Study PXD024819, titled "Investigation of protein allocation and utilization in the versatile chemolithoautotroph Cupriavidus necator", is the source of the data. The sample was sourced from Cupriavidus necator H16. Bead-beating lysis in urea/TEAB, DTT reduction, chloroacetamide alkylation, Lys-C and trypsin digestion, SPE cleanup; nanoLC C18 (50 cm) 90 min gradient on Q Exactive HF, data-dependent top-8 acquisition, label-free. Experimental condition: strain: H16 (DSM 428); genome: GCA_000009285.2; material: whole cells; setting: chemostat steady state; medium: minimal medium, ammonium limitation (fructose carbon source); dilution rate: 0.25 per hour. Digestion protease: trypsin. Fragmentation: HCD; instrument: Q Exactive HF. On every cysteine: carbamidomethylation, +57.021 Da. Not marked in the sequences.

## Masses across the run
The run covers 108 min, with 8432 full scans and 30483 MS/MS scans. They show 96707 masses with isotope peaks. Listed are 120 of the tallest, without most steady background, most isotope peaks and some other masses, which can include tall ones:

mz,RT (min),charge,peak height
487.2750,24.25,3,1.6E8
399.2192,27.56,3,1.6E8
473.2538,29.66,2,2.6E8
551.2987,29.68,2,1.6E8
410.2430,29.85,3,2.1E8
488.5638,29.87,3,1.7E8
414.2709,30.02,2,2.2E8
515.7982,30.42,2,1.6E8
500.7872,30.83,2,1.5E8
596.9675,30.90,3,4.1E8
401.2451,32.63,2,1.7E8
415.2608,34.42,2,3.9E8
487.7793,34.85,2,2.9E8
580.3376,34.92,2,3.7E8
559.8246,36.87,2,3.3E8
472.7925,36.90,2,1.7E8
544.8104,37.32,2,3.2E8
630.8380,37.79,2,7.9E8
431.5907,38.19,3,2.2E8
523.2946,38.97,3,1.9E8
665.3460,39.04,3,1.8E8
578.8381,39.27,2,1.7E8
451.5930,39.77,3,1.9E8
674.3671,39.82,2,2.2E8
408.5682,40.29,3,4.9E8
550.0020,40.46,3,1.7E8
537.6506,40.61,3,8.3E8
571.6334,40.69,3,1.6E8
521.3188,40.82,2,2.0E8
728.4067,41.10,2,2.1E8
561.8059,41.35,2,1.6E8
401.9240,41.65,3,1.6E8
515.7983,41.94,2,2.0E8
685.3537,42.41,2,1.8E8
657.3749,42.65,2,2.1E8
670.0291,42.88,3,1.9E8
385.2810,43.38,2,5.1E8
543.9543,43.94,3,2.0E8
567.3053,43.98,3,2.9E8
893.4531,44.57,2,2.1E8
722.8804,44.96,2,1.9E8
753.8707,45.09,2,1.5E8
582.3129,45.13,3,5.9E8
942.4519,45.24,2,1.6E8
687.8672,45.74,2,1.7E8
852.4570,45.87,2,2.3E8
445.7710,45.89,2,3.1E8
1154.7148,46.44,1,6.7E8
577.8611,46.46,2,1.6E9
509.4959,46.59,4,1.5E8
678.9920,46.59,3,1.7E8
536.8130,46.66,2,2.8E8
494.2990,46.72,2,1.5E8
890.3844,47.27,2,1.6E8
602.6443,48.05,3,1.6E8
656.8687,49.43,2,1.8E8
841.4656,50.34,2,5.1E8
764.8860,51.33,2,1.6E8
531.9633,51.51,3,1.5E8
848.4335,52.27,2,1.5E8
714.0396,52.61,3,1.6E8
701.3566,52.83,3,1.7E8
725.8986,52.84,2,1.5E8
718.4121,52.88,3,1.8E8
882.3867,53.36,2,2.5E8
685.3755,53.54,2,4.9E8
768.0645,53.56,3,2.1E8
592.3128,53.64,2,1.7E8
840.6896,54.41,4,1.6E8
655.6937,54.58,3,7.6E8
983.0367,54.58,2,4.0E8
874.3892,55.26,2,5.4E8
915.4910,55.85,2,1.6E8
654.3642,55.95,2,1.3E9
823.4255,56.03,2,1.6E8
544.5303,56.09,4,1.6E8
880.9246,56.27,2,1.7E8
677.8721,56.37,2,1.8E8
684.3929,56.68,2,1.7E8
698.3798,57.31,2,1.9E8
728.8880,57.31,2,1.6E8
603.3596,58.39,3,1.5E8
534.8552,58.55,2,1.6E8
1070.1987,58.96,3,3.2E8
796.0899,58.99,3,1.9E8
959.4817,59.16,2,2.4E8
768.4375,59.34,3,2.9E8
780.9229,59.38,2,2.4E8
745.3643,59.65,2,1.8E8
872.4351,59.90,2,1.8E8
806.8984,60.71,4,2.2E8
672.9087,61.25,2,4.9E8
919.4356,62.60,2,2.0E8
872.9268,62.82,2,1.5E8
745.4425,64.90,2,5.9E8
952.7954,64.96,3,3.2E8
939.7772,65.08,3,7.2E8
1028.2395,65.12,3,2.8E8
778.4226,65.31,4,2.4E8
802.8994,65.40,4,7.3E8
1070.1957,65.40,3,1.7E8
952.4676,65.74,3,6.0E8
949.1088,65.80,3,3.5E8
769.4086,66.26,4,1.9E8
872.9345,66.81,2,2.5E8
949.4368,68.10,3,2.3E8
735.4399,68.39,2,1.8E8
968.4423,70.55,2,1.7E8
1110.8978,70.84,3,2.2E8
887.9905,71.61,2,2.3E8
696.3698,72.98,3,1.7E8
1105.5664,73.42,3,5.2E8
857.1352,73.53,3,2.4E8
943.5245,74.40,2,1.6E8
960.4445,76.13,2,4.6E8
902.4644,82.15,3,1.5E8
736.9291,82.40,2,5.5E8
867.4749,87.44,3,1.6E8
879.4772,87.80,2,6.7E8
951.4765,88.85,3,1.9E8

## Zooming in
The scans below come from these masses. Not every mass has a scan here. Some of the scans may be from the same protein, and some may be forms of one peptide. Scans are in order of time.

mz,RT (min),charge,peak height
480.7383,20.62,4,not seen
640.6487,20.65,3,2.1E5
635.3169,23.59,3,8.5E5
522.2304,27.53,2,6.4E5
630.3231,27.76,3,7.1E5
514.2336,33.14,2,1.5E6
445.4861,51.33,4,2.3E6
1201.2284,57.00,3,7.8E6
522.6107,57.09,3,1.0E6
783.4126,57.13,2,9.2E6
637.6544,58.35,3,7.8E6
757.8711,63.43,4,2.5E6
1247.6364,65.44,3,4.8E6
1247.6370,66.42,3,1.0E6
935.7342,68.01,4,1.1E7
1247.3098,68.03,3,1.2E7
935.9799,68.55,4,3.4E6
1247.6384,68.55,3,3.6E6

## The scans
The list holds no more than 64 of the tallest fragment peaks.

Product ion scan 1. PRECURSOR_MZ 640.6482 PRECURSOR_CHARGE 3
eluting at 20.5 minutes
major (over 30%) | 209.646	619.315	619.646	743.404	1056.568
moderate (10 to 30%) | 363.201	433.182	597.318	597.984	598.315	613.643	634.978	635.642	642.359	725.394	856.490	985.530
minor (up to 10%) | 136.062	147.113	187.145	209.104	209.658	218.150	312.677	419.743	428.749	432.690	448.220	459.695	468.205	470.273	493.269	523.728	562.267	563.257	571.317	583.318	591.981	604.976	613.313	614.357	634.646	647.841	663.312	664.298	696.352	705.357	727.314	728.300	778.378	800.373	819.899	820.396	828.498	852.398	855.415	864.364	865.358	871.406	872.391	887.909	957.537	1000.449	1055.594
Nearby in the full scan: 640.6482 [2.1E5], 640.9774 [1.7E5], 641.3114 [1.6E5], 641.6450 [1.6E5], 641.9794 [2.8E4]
Suggested sequence: RALETATIEAHTNM(+15.99)M(+15.99)AK (very high)
Protein: ABC transporter substrate-binding protein (H16_A3688, Q0K5H6)
Ion assignments:
mz,ion
147.113,y1
218.150,y2
312.677,b6-H2O++
363.201,b7-H2O++
419.743,b8-H2O++
428.749,b8++
432.690,y7++
448.220,y4-CH4SO
459.695,y8-NH3++
468.205,y8++
470.273,b4
493.269,b9++
523.728,y9-H2O++
562.267,y5-CH4SO
571.317,b5
597.318,b11++
619.315,precursor-CH4SO+++
619.646,precursor-CH4SO+++ M+1
634.646,precursor-H2O+++
634.978,precursor-NH3+++
642.359,b6
647.841,b12++
663.312,y6-CH4SO
696.352,b13-NH3++
725.394,b7-H2O
727.314,y6
743.404,b7
778.378,b14++
800.373,y7-CH4SO
828.498,a8
856.490,b8
864.364,y7
871.406,y8-CH4SO
957.537,a9
985.530,b9
1000.449,y9-CH4SO
1056.568,b10

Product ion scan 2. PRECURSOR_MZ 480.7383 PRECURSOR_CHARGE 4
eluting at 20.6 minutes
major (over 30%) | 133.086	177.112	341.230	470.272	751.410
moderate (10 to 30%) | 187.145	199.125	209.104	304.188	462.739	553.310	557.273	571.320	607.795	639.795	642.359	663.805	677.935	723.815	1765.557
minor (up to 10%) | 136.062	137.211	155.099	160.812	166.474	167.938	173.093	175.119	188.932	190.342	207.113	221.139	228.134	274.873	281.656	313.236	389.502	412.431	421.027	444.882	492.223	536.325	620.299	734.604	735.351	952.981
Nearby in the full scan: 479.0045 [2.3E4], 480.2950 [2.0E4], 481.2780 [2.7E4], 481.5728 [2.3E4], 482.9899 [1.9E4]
The same neutral mass as scan 1, in a different charge state and at about the same time. Recurring here: that scan's b4, b5 and b6.
Suggested sequence: RALETATIEAHTNM(+15.99)M(+15.99)AK (high)
Protein: ABC transporter substrate-binding protein (H16_A3688, Q0K5H6)
Ion assignments:
mz,ion
313.236,a3
341.230,b3
470.272,b4
553.310,b5-H2O
571.320,b5
607.795,y11-CH4SO++
639.795,y11++
642.359,b6

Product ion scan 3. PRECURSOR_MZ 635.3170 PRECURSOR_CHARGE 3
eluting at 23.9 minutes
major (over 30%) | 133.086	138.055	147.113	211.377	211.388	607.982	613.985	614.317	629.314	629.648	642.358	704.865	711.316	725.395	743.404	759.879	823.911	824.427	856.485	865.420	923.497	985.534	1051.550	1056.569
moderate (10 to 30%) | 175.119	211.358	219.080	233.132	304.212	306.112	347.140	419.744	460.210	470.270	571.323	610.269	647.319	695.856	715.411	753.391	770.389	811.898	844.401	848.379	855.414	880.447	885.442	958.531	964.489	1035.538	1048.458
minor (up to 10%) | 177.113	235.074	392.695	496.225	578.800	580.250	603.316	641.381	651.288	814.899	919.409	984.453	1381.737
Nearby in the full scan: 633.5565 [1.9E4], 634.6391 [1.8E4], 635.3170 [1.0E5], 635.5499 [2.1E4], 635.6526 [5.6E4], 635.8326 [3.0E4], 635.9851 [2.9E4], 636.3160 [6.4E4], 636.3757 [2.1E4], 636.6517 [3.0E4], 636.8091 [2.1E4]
Against scan 1, the neutral mass is about 15.99 Da lighter. Shared peaks include scan 1's b4, b5, b6, b7, b8, b9, b10 and y1. Moved by the same mass, divided by the ion's charge: scan 1's b14++ to 770.389, y6 to 711.316, y7 to 848.379, y8++ to 460.210.
Suggested sequence: RALETATIEAHTNMM(+15.99)AK (moderate) or RALETATIEAHTNM(+15.99)MAK (very low)
The doubt is over which residue is modified.
Protein: ABC transporter substrate-binding protein (H16_A3688, Q0K5H6)
Ion assignments (best match):
mz,ion
147.113,y1
347.140,int TNM
419.744,b8-H2O++
460.210,y8++
470.270,b4
496.225,y4
571.323,b5
610.269,y5
613.985,precursor-CH4SO+++
614.317,precursor-CH4SO+++ M+1
629.314,precursor-H2O+++
629.648,precursor-NH3+++
642.358,b6
647.319,y6-CH4SO
695.856,b13-H2O++
704.865,b13++
711.316,y6
715.411,a7
725.395,b7-H2O
743.404,b7
770.389,b14++
848.379,y7
855.414,y8-CH4SO
856.485,b8
865.420,y16-H2O++
919.409,y8
984.453,y9-CH4SO
985.534,b9
1048.458,y9
1056.569,b10

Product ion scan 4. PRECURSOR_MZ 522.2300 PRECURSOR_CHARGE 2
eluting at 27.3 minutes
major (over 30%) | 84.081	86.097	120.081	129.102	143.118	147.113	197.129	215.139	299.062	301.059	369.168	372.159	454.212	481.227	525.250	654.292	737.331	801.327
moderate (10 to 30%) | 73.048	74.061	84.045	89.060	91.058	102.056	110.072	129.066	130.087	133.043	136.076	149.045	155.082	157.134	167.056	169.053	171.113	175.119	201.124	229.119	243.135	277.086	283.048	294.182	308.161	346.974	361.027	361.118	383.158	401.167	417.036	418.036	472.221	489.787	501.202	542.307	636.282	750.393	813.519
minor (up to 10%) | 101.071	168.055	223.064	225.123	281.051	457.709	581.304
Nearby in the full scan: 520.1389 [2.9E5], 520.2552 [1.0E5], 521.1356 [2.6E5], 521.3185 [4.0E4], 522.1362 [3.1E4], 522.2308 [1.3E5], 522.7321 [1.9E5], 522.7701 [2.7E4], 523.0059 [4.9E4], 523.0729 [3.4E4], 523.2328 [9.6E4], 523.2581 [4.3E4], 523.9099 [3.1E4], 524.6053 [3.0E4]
Suggested sequence: EIM(+15.99)EACFK (very high)
Protein: ABC transporter substrate-binding protein (H16_A3688, Q0K5H6)
Ion assignments:
mz,ion
84.045,imm(E-H2O)
84.081,imm(K-NH3)
86.097,imm(L/I)
102.056,a1
120.081,imm(F)
129.102,y1-H2O
130.087,y1-NH3
133.043,imm(C(cam))
147.113,y1
215.139,a2
225.123,b2-H2O
243.135,b2
294.182,y2
361.118,int EAC
369.168,y6-CH4SO++
372.159,b3-H2O
401.167,y6++
454.212,y3
457.709,y7++
501.202,b4-H2O
525.250,y4
636.282,y5-H2O
654.292,y5
737.331,y6-CH4SO
801.327,y6

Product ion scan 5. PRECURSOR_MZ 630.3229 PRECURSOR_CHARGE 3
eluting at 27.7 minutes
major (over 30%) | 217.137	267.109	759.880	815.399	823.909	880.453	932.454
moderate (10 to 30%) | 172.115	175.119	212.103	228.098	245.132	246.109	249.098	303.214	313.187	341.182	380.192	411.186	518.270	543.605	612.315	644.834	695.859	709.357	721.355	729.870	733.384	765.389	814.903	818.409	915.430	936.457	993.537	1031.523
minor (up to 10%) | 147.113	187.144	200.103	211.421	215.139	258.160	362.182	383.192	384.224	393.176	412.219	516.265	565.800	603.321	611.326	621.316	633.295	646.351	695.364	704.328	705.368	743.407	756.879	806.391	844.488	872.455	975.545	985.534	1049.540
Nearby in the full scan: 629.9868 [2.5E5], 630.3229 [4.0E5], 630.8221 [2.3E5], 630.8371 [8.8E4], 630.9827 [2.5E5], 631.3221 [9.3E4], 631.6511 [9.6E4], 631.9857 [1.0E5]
Suggested sequence: RALETATIEAHTNMMAK selected as M+1 (very low) or AAVAASSQNDARKSVEQR selected as M+1 (very low)
More than one sequence is compatible with the scan.
Protein: ABC transporter substrate-binding protein (H16_A3688, Q0K5H6), if the peptide is right
Ion assignments (best match):
mz,ion
147.113,y1
695.859,b13-H2O++
743.407,b7
985.534,b9

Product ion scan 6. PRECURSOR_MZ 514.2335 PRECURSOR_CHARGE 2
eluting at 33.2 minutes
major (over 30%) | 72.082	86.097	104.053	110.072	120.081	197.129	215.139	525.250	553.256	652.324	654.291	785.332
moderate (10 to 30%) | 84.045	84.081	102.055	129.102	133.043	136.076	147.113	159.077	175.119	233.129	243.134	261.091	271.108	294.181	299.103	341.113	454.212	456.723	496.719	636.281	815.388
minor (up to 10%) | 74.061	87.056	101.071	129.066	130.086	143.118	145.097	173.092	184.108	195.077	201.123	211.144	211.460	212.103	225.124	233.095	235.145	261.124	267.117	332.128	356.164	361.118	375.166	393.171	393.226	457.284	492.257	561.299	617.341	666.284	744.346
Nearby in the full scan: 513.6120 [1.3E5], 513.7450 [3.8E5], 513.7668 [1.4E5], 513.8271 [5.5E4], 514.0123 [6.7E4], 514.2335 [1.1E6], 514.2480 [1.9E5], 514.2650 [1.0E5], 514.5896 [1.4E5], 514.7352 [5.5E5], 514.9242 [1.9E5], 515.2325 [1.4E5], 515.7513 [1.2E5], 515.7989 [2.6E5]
Compared with scan 4, the neutral mass is about 15.99 Da lighter. Shared peaks include that scan's b2, y1, y2, y3, y4 and y5. Moved by the same mass, divided by the ion's charge: scan 4's y6 to 785.332, y6++ to 393.171.
Suggested sequence: EIMEACFK (very high)
Protein: ABC transporter substrate-binding protein (H16_A3688, Q0K5H6)
Ion assignments:
mz,ion
84.045,imm(E-H2O)
84.081,imm(K-NH3)
86.097,imm(L/I)
102.055,a1
104.053,imm(M)
120.081,imm(F)
129.102,y1-H2O
130.086,y1-NH3
133.043,imm(C(cam))
147.113,y1
215.139,a2
225.124,b2-H2O
233.095,int ME-CO
243.134,b2
261.091,int ME
294.181,y2
332.128,int MEA
356.164,b3-H2O
361.118,int EAC
393.171,y6++
454.212,y3
525.250,y4
636.281,y5-H2O
654.291,y5
785.332,y6

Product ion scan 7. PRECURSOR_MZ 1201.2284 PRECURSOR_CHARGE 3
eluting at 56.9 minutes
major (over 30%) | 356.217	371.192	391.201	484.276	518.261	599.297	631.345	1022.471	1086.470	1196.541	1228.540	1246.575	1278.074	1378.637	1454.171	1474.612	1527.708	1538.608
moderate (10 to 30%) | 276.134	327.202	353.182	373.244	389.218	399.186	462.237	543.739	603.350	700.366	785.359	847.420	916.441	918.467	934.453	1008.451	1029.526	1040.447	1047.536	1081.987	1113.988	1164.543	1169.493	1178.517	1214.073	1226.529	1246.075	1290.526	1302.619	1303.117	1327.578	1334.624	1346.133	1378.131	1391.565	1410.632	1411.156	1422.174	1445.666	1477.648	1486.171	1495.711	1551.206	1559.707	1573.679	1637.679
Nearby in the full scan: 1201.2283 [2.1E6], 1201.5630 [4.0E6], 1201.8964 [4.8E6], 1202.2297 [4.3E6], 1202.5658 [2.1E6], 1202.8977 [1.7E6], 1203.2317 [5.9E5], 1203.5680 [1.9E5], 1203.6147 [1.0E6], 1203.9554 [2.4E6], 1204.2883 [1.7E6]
Suggested sequence: none found

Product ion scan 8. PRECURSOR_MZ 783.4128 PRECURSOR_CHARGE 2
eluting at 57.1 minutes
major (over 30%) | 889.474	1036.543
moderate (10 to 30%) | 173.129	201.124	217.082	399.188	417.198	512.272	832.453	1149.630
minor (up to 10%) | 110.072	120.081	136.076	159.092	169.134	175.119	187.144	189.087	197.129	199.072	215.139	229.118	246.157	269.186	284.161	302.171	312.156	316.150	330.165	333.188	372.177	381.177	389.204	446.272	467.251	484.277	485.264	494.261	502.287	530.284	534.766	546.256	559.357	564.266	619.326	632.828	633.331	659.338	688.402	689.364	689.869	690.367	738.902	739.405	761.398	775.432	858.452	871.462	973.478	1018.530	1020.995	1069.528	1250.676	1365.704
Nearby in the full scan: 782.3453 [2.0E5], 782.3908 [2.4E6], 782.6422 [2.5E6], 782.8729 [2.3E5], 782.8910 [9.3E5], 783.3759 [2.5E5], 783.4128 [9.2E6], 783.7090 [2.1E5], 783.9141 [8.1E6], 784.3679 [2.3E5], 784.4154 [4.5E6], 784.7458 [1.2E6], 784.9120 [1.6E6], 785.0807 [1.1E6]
Suggested sequence: SLDTIFGGSELLSAR (very high)
Protein: ABC transporter substrate-binding protein (H16_A3688, Q0K5H6)
Ion assignments:
mz,ion
120.081,imm(F)
173.129,a2
175.119,y1
187.144,int TI-CO
189.087,int DT-CO
197.129,int TI-H2O
199.072,int DT-H2O
201.124,b2
215.139,int TI
217.082,int DT
229.118,int LD
246.157,y2
312.156,int LDT-H2O
316.150,b3
330.165,int LDT
333.188,y3
389.204,a4
399.188,b4-H2O
417.198,b4
446.272,y4
502.287,a5
512.272,b5-H2O
530.284,b5
559.357,y5
659.338,b6-H2O
688.402,y6
775.432,y7
832.453,y8
871.462,y9-H2O
889.474,y9
1018.530,y10-H2O
1036.543,y10
1149.630,y11
1250.676,y12
1365.704,y13
Probable co-eluting peptide: RVTMELGGHSPVLVFDDADIDPAAEMLAR (4+), giving y5 619.326, y7 761.398, y8 858.452, y9 973.478

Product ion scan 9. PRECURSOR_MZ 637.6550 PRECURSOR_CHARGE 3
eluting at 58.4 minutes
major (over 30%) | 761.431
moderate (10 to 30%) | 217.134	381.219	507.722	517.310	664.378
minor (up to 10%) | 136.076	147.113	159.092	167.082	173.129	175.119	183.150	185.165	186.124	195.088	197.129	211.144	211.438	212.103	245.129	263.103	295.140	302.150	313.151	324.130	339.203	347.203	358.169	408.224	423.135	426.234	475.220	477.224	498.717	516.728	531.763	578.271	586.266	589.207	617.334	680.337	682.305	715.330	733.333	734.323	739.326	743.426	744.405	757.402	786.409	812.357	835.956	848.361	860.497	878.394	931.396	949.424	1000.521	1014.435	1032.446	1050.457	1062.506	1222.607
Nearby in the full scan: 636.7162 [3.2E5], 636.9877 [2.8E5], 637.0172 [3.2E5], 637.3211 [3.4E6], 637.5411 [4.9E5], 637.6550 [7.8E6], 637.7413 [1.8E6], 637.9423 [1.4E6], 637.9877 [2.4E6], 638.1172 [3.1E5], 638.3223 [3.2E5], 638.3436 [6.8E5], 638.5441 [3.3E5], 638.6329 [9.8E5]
Suggested sequence: NPTLCFDTTVPFGLTAR selected as M+1 (very high)
Protein: ABC transporter substrate-binding protein (H16_A3688, Q0K5H6)
Ion assignments:
mz,ion
175.119,y1
197.129,int VP
212.103,b2
217.134,int PF-CO
245.129,int PF
263.103,int FD
295.140,b3-H2O
302.150,int PFG
313.151,b3
347.203,y3
381.219,y7++
408.224,b4-H2O
423.135,int CFD
426.234,b4
517.310,y5
586.266,b5
664.378,y6
715.330,b6-H2O
733.333,b6
734.323,int PTLCFD
743.426,y7-H2O
744.405,y7-NH3
761.431,y7
848.361,b7
860.497,y8
931.396,b8-H2O
1032.446,b9-H2O
1050.457,b9

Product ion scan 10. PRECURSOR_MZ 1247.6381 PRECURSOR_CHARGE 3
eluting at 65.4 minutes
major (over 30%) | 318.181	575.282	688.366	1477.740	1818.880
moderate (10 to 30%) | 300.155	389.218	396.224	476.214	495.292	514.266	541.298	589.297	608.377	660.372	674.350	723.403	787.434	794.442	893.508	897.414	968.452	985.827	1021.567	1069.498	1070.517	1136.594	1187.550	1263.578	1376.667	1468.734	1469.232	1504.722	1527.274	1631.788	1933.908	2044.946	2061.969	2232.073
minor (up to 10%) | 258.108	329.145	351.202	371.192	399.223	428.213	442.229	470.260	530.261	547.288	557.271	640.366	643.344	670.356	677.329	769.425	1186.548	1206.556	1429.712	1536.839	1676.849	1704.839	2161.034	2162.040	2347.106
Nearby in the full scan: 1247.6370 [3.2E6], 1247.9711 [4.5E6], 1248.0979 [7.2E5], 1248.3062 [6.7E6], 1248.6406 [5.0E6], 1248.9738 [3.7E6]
Suggested sequence: VFAAGEIVPGLQVLDAVQN(+0.98)NTVQIGHTAGYYYFGK (low) or VFAAGEIVPGLQVLDAVQN(+0.98)NTVQLGHTAGYYYFGK (very low) or VFAAGEIVPGLQVLDAVQNN(+0.98)TVQIGHTAGYYYFGK (very low)
Protein: ABC transporter substrate-binding protein (H16_A3688, Q0K5H6)
Ion assignments (best match):
mz,ion
258.108,int AGE
300.155,int GEI
318.181,b3
329.145,int AAGE
351.202,y3
371.192,int AGEI
389.218,b4
396.224,int PGLQ
399.223,int GEIV
476.214,y8-NH3++
495.292,int PGLQV
514.266,y4
547.288,a6
557.271,b6-H2O
575.282,b6
608.377,int PGLQVL
660.372,a7
670.356,b7-H2O
677.329,y5
688.366,b7
769.425,b8-H2O
787.434,b8
897.414,y7
968.452,y8
1069.498,y9
1206.556,y10
1263.578,y11
1376.667,y12
1468.734,y27-H2O++
1469.232,y27-NH3++
1477.740,y27++
1504.722,y13
1527.274,y28++
1676.849,y31++
1704.839,y15
1818.880,y16
1933.908,y17
2044.946,y18-NH3
2061.969,y18
2161.034,y19
2162.040,y19 M+1
2232.073,y20
2347.106,y21

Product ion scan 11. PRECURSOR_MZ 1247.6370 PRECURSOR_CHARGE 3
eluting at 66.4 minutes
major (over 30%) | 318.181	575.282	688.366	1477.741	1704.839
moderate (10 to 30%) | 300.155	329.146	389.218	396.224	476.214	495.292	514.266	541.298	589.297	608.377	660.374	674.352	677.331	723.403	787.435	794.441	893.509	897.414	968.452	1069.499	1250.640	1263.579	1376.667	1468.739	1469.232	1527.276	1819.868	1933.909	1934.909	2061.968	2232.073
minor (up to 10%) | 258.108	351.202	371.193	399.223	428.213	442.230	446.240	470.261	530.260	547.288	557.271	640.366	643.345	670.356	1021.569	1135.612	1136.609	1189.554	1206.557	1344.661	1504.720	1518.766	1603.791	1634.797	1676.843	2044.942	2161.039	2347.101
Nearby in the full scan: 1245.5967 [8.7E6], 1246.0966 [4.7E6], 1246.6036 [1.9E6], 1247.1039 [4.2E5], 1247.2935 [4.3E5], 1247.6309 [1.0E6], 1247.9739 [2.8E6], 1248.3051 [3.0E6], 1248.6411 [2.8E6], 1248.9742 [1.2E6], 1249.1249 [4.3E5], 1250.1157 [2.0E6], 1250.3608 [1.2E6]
Suggested sequence: VFAAGEIVPGLQVLDAVQNN(+0.98)TVQIGHTAGYYYFGK (moderate) or VFAAGEIVPGLQVLDAVQNN(+0.98)TVQLGHTAGYYYFGK (very low) or VFAAGEIVPGLQVLDAVQN(+0.98)NTVQIGHTAGYYYFGK (very low)
Protein: ABC transporter substrate-binding protein (H16_A3688, Q0K5H6)
Ion assignments (best match):
mz,ion
258.108,int AGE
300.155,int GEI
318.181,b3
329.146,int AAGE
351.202,y3
371.193,int AGEI
389.218,b4
396.224,int PGLQ
399.223,int GEIV
446.240,b5
476.214,y8-NH3++
495.292,int PGLQV
514.266,y4
547.288,a6
557.271,b6-H2O
575.282,b6
608.377,int PGLQVL
660.374,a7
670.356,b7-H2O
677.331,y5
688.366,b7
787.435,b8
897.414,y7
968.452,y8
1069.499,y9
1206.557,y10
1263.579,y11
1376.667,y12
1468.739,y27-H2O++
1469.232,y27-NH3++
1477.741,y27++
1504.720,y13
1518.766,y28-NH3++
1527.276,y28++
1603.791,y14
1676.843,y31++
1704.839,y15
1819.868,y16
1933.909,y17
1934.909,y17 M+1
2044.942,y18-NH3
2061.968,y18
2161.039,y19
2232.073,y20
2347.101,y21

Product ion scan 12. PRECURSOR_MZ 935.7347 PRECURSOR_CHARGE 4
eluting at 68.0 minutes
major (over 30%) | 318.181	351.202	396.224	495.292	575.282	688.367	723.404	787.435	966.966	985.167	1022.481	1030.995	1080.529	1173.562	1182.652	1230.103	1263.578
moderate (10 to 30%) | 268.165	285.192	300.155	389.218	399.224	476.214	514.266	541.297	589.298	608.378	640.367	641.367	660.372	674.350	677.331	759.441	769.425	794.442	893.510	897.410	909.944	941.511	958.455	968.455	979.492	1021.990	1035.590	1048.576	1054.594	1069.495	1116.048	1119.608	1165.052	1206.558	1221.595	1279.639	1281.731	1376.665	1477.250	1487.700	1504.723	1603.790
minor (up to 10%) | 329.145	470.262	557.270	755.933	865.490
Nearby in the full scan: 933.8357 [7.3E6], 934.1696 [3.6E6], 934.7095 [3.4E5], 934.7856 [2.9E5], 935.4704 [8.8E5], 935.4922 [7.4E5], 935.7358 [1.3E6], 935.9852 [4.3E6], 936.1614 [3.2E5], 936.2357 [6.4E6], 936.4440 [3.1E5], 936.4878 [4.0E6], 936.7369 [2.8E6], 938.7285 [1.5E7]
Suggested sequence: VFAAGEIVPGLQVLDAVQNNTVQIGHTAGYYYFGK (moderate) or VFAAGEIVPGLQVLDAVQNNTVQLGHTAGYYYFGK (very low)
These differ only by I and L, which have the same mass.
Protein: ABC transporter substrate-binding protein (H16_A3688, Q0K5H6)
Ion assignments (best match):
mz,ion
268.165,int PGL
300.155,int GEI
318.181,b3
329.145,int AAGE
351.202,y3
389.218,b4
396.224,int PGLQ
399.224,int GEIV
476.214,y8-NH3++
495.292,int PGLQV
514.266,y4
557.270,b6-H2O
575.282,b6
608.378,int PGLQVL
660.372,a7
677.331,y5
688.367,b7
759.441,a8
769.425,b8-H2O
787.435,b8
897.410,y7
909.944,y16++
941.511,b10
958.455,y17-NH3++
966.966,y17++
968.455,y8
985.167,y27+++
1021.990,y18-H2O++
1022.481,y18-NH3++
1030.995,y18++
1054.594,b11
1069.495,y9
1080.529,y19++
1116.048,y20++
1165.052,y21-NH3++
1173.562,y21++
1182.652,b12
1206.558,y10
1221.595,y22-NH3++
1230.103,y22++
1263.578,y11
1279.639,y23++
1281.731,b13
1376.665,y12
1477.250,y27++
1487.700,y13-NH3
1504.723,y13
1603.790,y14

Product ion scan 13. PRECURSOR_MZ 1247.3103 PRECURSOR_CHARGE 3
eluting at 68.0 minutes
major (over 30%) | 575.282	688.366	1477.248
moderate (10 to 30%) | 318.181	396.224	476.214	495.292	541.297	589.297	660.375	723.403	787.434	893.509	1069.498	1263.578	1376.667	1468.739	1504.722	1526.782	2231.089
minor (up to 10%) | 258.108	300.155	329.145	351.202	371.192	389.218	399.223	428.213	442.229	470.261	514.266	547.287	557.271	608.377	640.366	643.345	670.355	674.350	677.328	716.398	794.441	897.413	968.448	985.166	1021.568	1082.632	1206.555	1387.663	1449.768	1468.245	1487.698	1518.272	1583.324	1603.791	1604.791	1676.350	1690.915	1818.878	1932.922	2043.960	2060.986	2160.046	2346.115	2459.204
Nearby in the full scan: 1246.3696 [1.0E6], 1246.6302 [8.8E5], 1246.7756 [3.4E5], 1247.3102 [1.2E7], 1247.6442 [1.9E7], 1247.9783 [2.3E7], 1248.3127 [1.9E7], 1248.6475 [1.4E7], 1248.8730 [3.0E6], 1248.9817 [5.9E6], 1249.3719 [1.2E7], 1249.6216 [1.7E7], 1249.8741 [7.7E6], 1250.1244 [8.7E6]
Suggested sequence: VFAAGEIVPGLQVLDAVQNNTVQIGHTAGYYYFGK (moderate) or VFAAGEIVPGLQVLDAVQNNTVQLGHTAGYYYFGK (very low)
These differ only by I and L, which have the same mass.
Protein: ABC transporter substrate-binding protein (H16_A3688, Q0K5H6)
Ion assignments (best match):
mz,ion
258.108,int AGE
300.155,int GEI
318.181,b3
329.145,int AAGE
351.202,y3
371.192,int AGEI
389.218,b4
396.224,int PGLQ
399.223,int GEIV
476.214,y8-NH3++
495.292,int PGLQV
514.266,y4
547.287,a6
557.271,b6-H2O
575.282,b6
608.377,int PGLQVL
660.375,a7
670.355,b7-H2O
677.328,y5
688.366,b7
787.434,b8
897.413,y7
968.448,y8
1069.498,y9
1206.555,y10
1263.578,y11
1376.667,y12
1468.245,y27-H2O++
1468.739,y27-NH3++
1477.248,y27++
1487.698,y13-NH3
1504.722,y13
1518.272,y28-NH3++
1526.782,y28++
1583.324,y29++
1603.791,y14
1604.791,y14 M+1
1676.350,y31++
1818.878,y16
1932.922,y17
2043.960,y18-NH3
2060.986,y18
2160.046,y19
2231.089,y20
2346.115,y21
2459.204,y22

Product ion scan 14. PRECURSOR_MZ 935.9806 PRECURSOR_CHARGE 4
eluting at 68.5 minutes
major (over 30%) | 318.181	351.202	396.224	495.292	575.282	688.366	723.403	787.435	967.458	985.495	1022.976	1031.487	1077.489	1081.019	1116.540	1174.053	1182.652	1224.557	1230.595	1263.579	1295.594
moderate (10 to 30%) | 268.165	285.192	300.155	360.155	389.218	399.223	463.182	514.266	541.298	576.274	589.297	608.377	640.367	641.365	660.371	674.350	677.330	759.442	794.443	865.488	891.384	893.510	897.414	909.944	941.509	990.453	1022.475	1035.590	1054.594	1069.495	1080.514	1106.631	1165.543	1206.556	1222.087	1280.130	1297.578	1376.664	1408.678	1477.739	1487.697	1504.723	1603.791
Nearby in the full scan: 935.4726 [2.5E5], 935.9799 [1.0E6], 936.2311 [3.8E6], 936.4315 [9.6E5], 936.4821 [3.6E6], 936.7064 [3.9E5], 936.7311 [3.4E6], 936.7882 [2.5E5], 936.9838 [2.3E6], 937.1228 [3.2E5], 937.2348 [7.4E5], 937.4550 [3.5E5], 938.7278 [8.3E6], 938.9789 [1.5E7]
Suggested sequence: VFAAGEIVPGLQVLDAVQN(+0.98)NTVQIGHTAGYYYFGK (moderate) or VFAAGEIVPGLQVLDAVQN(+0.98)NTVQLGHTAGYYYFGK (very low) or VFAAGEIVPGLQVLDAVQNN(+0.98)TVQIGHTAGYYYFGK (very low)
Protein: ABC transporter substrate-binding protein (H16_A3688, Q0K5H6)
Ion assignments (best match):
mz,ion
268.165,int PGL
300.155,int GEI
318.181,b3
351.202,y3
389.218,b4
396.224,int PGLQ
399.223,int GEIV
495.292,int PGLQV
514.266,y4
575.282,b6
608.377,int PGLQVL
660.371,a7
677.330,y5
688.366,b7
759.442,a8
787.435,b8
897.414,y7
909.944,y16++
941.509,b10
967.458,y17++
985.495,y27+++
1022.475,y18-H2O++
1022.976,y18-NH3++
1031.487,y18++
1054.594,b11
1069.495,y9
1081.019,y19++
1116.540,y20++
1165.543,y21-NH3++
1174.053,y21++
1182.652,b12
1206.556,y10
1222.087,y22-NH3++
1230.595,y22++
1263.579,y11
1280.130,y23++
1376.664,y12
1477.739,y27++
1487.697,y13-NH3
1504.723,y13
1603.791,y14

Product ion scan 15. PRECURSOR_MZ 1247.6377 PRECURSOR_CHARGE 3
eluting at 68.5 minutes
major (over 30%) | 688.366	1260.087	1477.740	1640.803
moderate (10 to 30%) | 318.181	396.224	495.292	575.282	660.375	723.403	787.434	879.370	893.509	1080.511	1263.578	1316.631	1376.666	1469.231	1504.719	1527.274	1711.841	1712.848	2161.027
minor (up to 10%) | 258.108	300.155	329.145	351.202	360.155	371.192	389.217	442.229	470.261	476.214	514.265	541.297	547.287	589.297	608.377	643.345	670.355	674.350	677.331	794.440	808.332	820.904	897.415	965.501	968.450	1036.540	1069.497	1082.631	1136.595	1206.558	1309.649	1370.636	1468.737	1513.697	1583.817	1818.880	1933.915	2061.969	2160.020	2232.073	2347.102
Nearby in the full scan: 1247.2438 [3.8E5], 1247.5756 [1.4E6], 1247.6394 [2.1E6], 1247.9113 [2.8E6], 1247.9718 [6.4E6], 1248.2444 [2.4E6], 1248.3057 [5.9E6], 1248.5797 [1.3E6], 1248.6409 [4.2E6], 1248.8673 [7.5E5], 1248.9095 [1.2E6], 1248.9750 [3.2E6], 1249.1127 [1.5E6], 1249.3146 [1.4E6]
Suggested sequence: VFAAGEIVPGLQVLDAVQN(+0.98)NTVQIGHTAGYYYFGK (moderate) or VFAAGEIVPGLQVLDAVQN(+0.98)NTVQLGHTAGYYYFGK (very low) or VFAAGEIVPGLQVLDAVQNN(+0.98)TVQIGHTAGYYYFGK (very low)
Protein: ABC transporter substrate-binding protein (H16_A3688, Q0K5H6)
Ion assignments (best match):
mz,ion
258.108,int AGE
300.155,int GEI
318.181,b3
329.145,int AAGE
351.202,y3
371.192,int AGEI
389.217,b4
396.224,int PGLQ
476.214,y8-NH3++
495.292,int PGLQV
514.265,y4
547.287,a6
575.282,b6
608.377,int PGLQVL
660.375,a7
670.355,b7-H2O
677.331,y5
688.366,b7
787.434,b8
897.415,y7
968.450,y8
1069.497,y9
1206.558,y10
1263.578,y11
1376.666,y12
1468.737,y27-H2O++
1469.231,y27-NH3++
1477.740,y27++
1504.719,y13
1527.274,y28++
1583.817,y29++
1818.880,y16
1933.915,y17
2061.969,y18
2161.027,y19
2232.073,y20
2347.102,y21

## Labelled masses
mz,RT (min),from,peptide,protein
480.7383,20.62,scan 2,RALETATIEAHTNM(+15.99)M(+15.99)AK,ABC transporter substrate-binding protein (Q0K5H6)
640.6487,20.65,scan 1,RALETATIEAHTNM(+15.99)M(+15.99)AK,ABC transporter substrate-binding protein (Q0K5H6)
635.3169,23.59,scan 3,RALETATIEAHTNMM(+15.99)AK (site uncertain),ABC transporter substrate-binding protein (Q0K5H6)
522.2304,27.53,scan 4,EIM(+15.99)EACFK,ABC transporter substrate-binding protein (Q0K5H6)
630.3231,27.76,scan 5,RALETATIEAHTNMMAK selected as M+1 (only a guess),"ABC transporter substrate-binding protein (Q0K5H6), if the peptide is right"
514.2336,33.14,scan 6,EIMEACFK,ABC transporter substrate-binding protein (Q0K5H6)
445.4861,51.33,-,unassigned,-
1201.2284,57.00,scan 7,unassigned,-
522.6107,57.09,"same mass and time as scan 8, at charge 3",SLDTIFGGSELLSAR,ABC transporter substrate-binding protein (Q0K5H6)
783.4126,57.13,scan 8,SLDTIFGGSELLSAR,ABC transporter substrate-binding protein (Q0K5H6)
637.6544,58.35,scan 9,NPTLCFDTTVPFGLTAR selected as M+1,ABC transporter substrate-binding protein (Q0K5H6)
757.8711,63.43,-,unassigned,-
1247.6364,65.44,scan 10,VFAAGEIVPGLQVLDAVQN(+0.98)NTVQIGHTAGYYYFGK (site uncertain),ABC transporter substrate-binding protein (Q0K5H6)
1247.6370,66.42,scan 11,VFAAGEIVPGLQVLDAVQNN(+0.98)TVQIGHTAGYYYFGK (site uncertain),ABC transporter substrate-binding protein (Q0K5H6)
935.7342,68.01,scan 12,VFAAGEIVPGLQVLDAVQNNTVQIGHTAGYYYFGK (I or L uncertain),ABC transporter substrate-binding protein (Q0K5H6)
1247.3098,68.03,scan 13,VFAAGEIVPGLQVLDAVQNNTVQIGHTAGYYYFGK (I or L uncertain),ABC transporter substrate-binding protein (Q0K5H6)
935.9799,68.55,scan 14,VFAAGEIVPGLQVLDAVQN(+0.98)NTVQIGHTAGYYYFGK (site uncertain),ABC transporter substrate-binding protein (Q0K5H6)
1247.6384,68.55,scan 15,VFAAGEIVPGLQVLDAVQN(+0.98)NTVQIGHTAGYYYFGK (site uncertain),ABC transporter substrate-binding protein (Q0K5H6)

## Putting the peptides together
- Scans 1, 2, 3, 4, 6, 8, 9, 10, 11, 12, 13, 14 and 15: 5 peptides of ABC transporter substrate-binding protein (H16_A3688, Q0K5H6). These scans cover residues 60-74, 87-138, 280-296 and 321-328 of its 378 residues. Scan 5 may belong here too.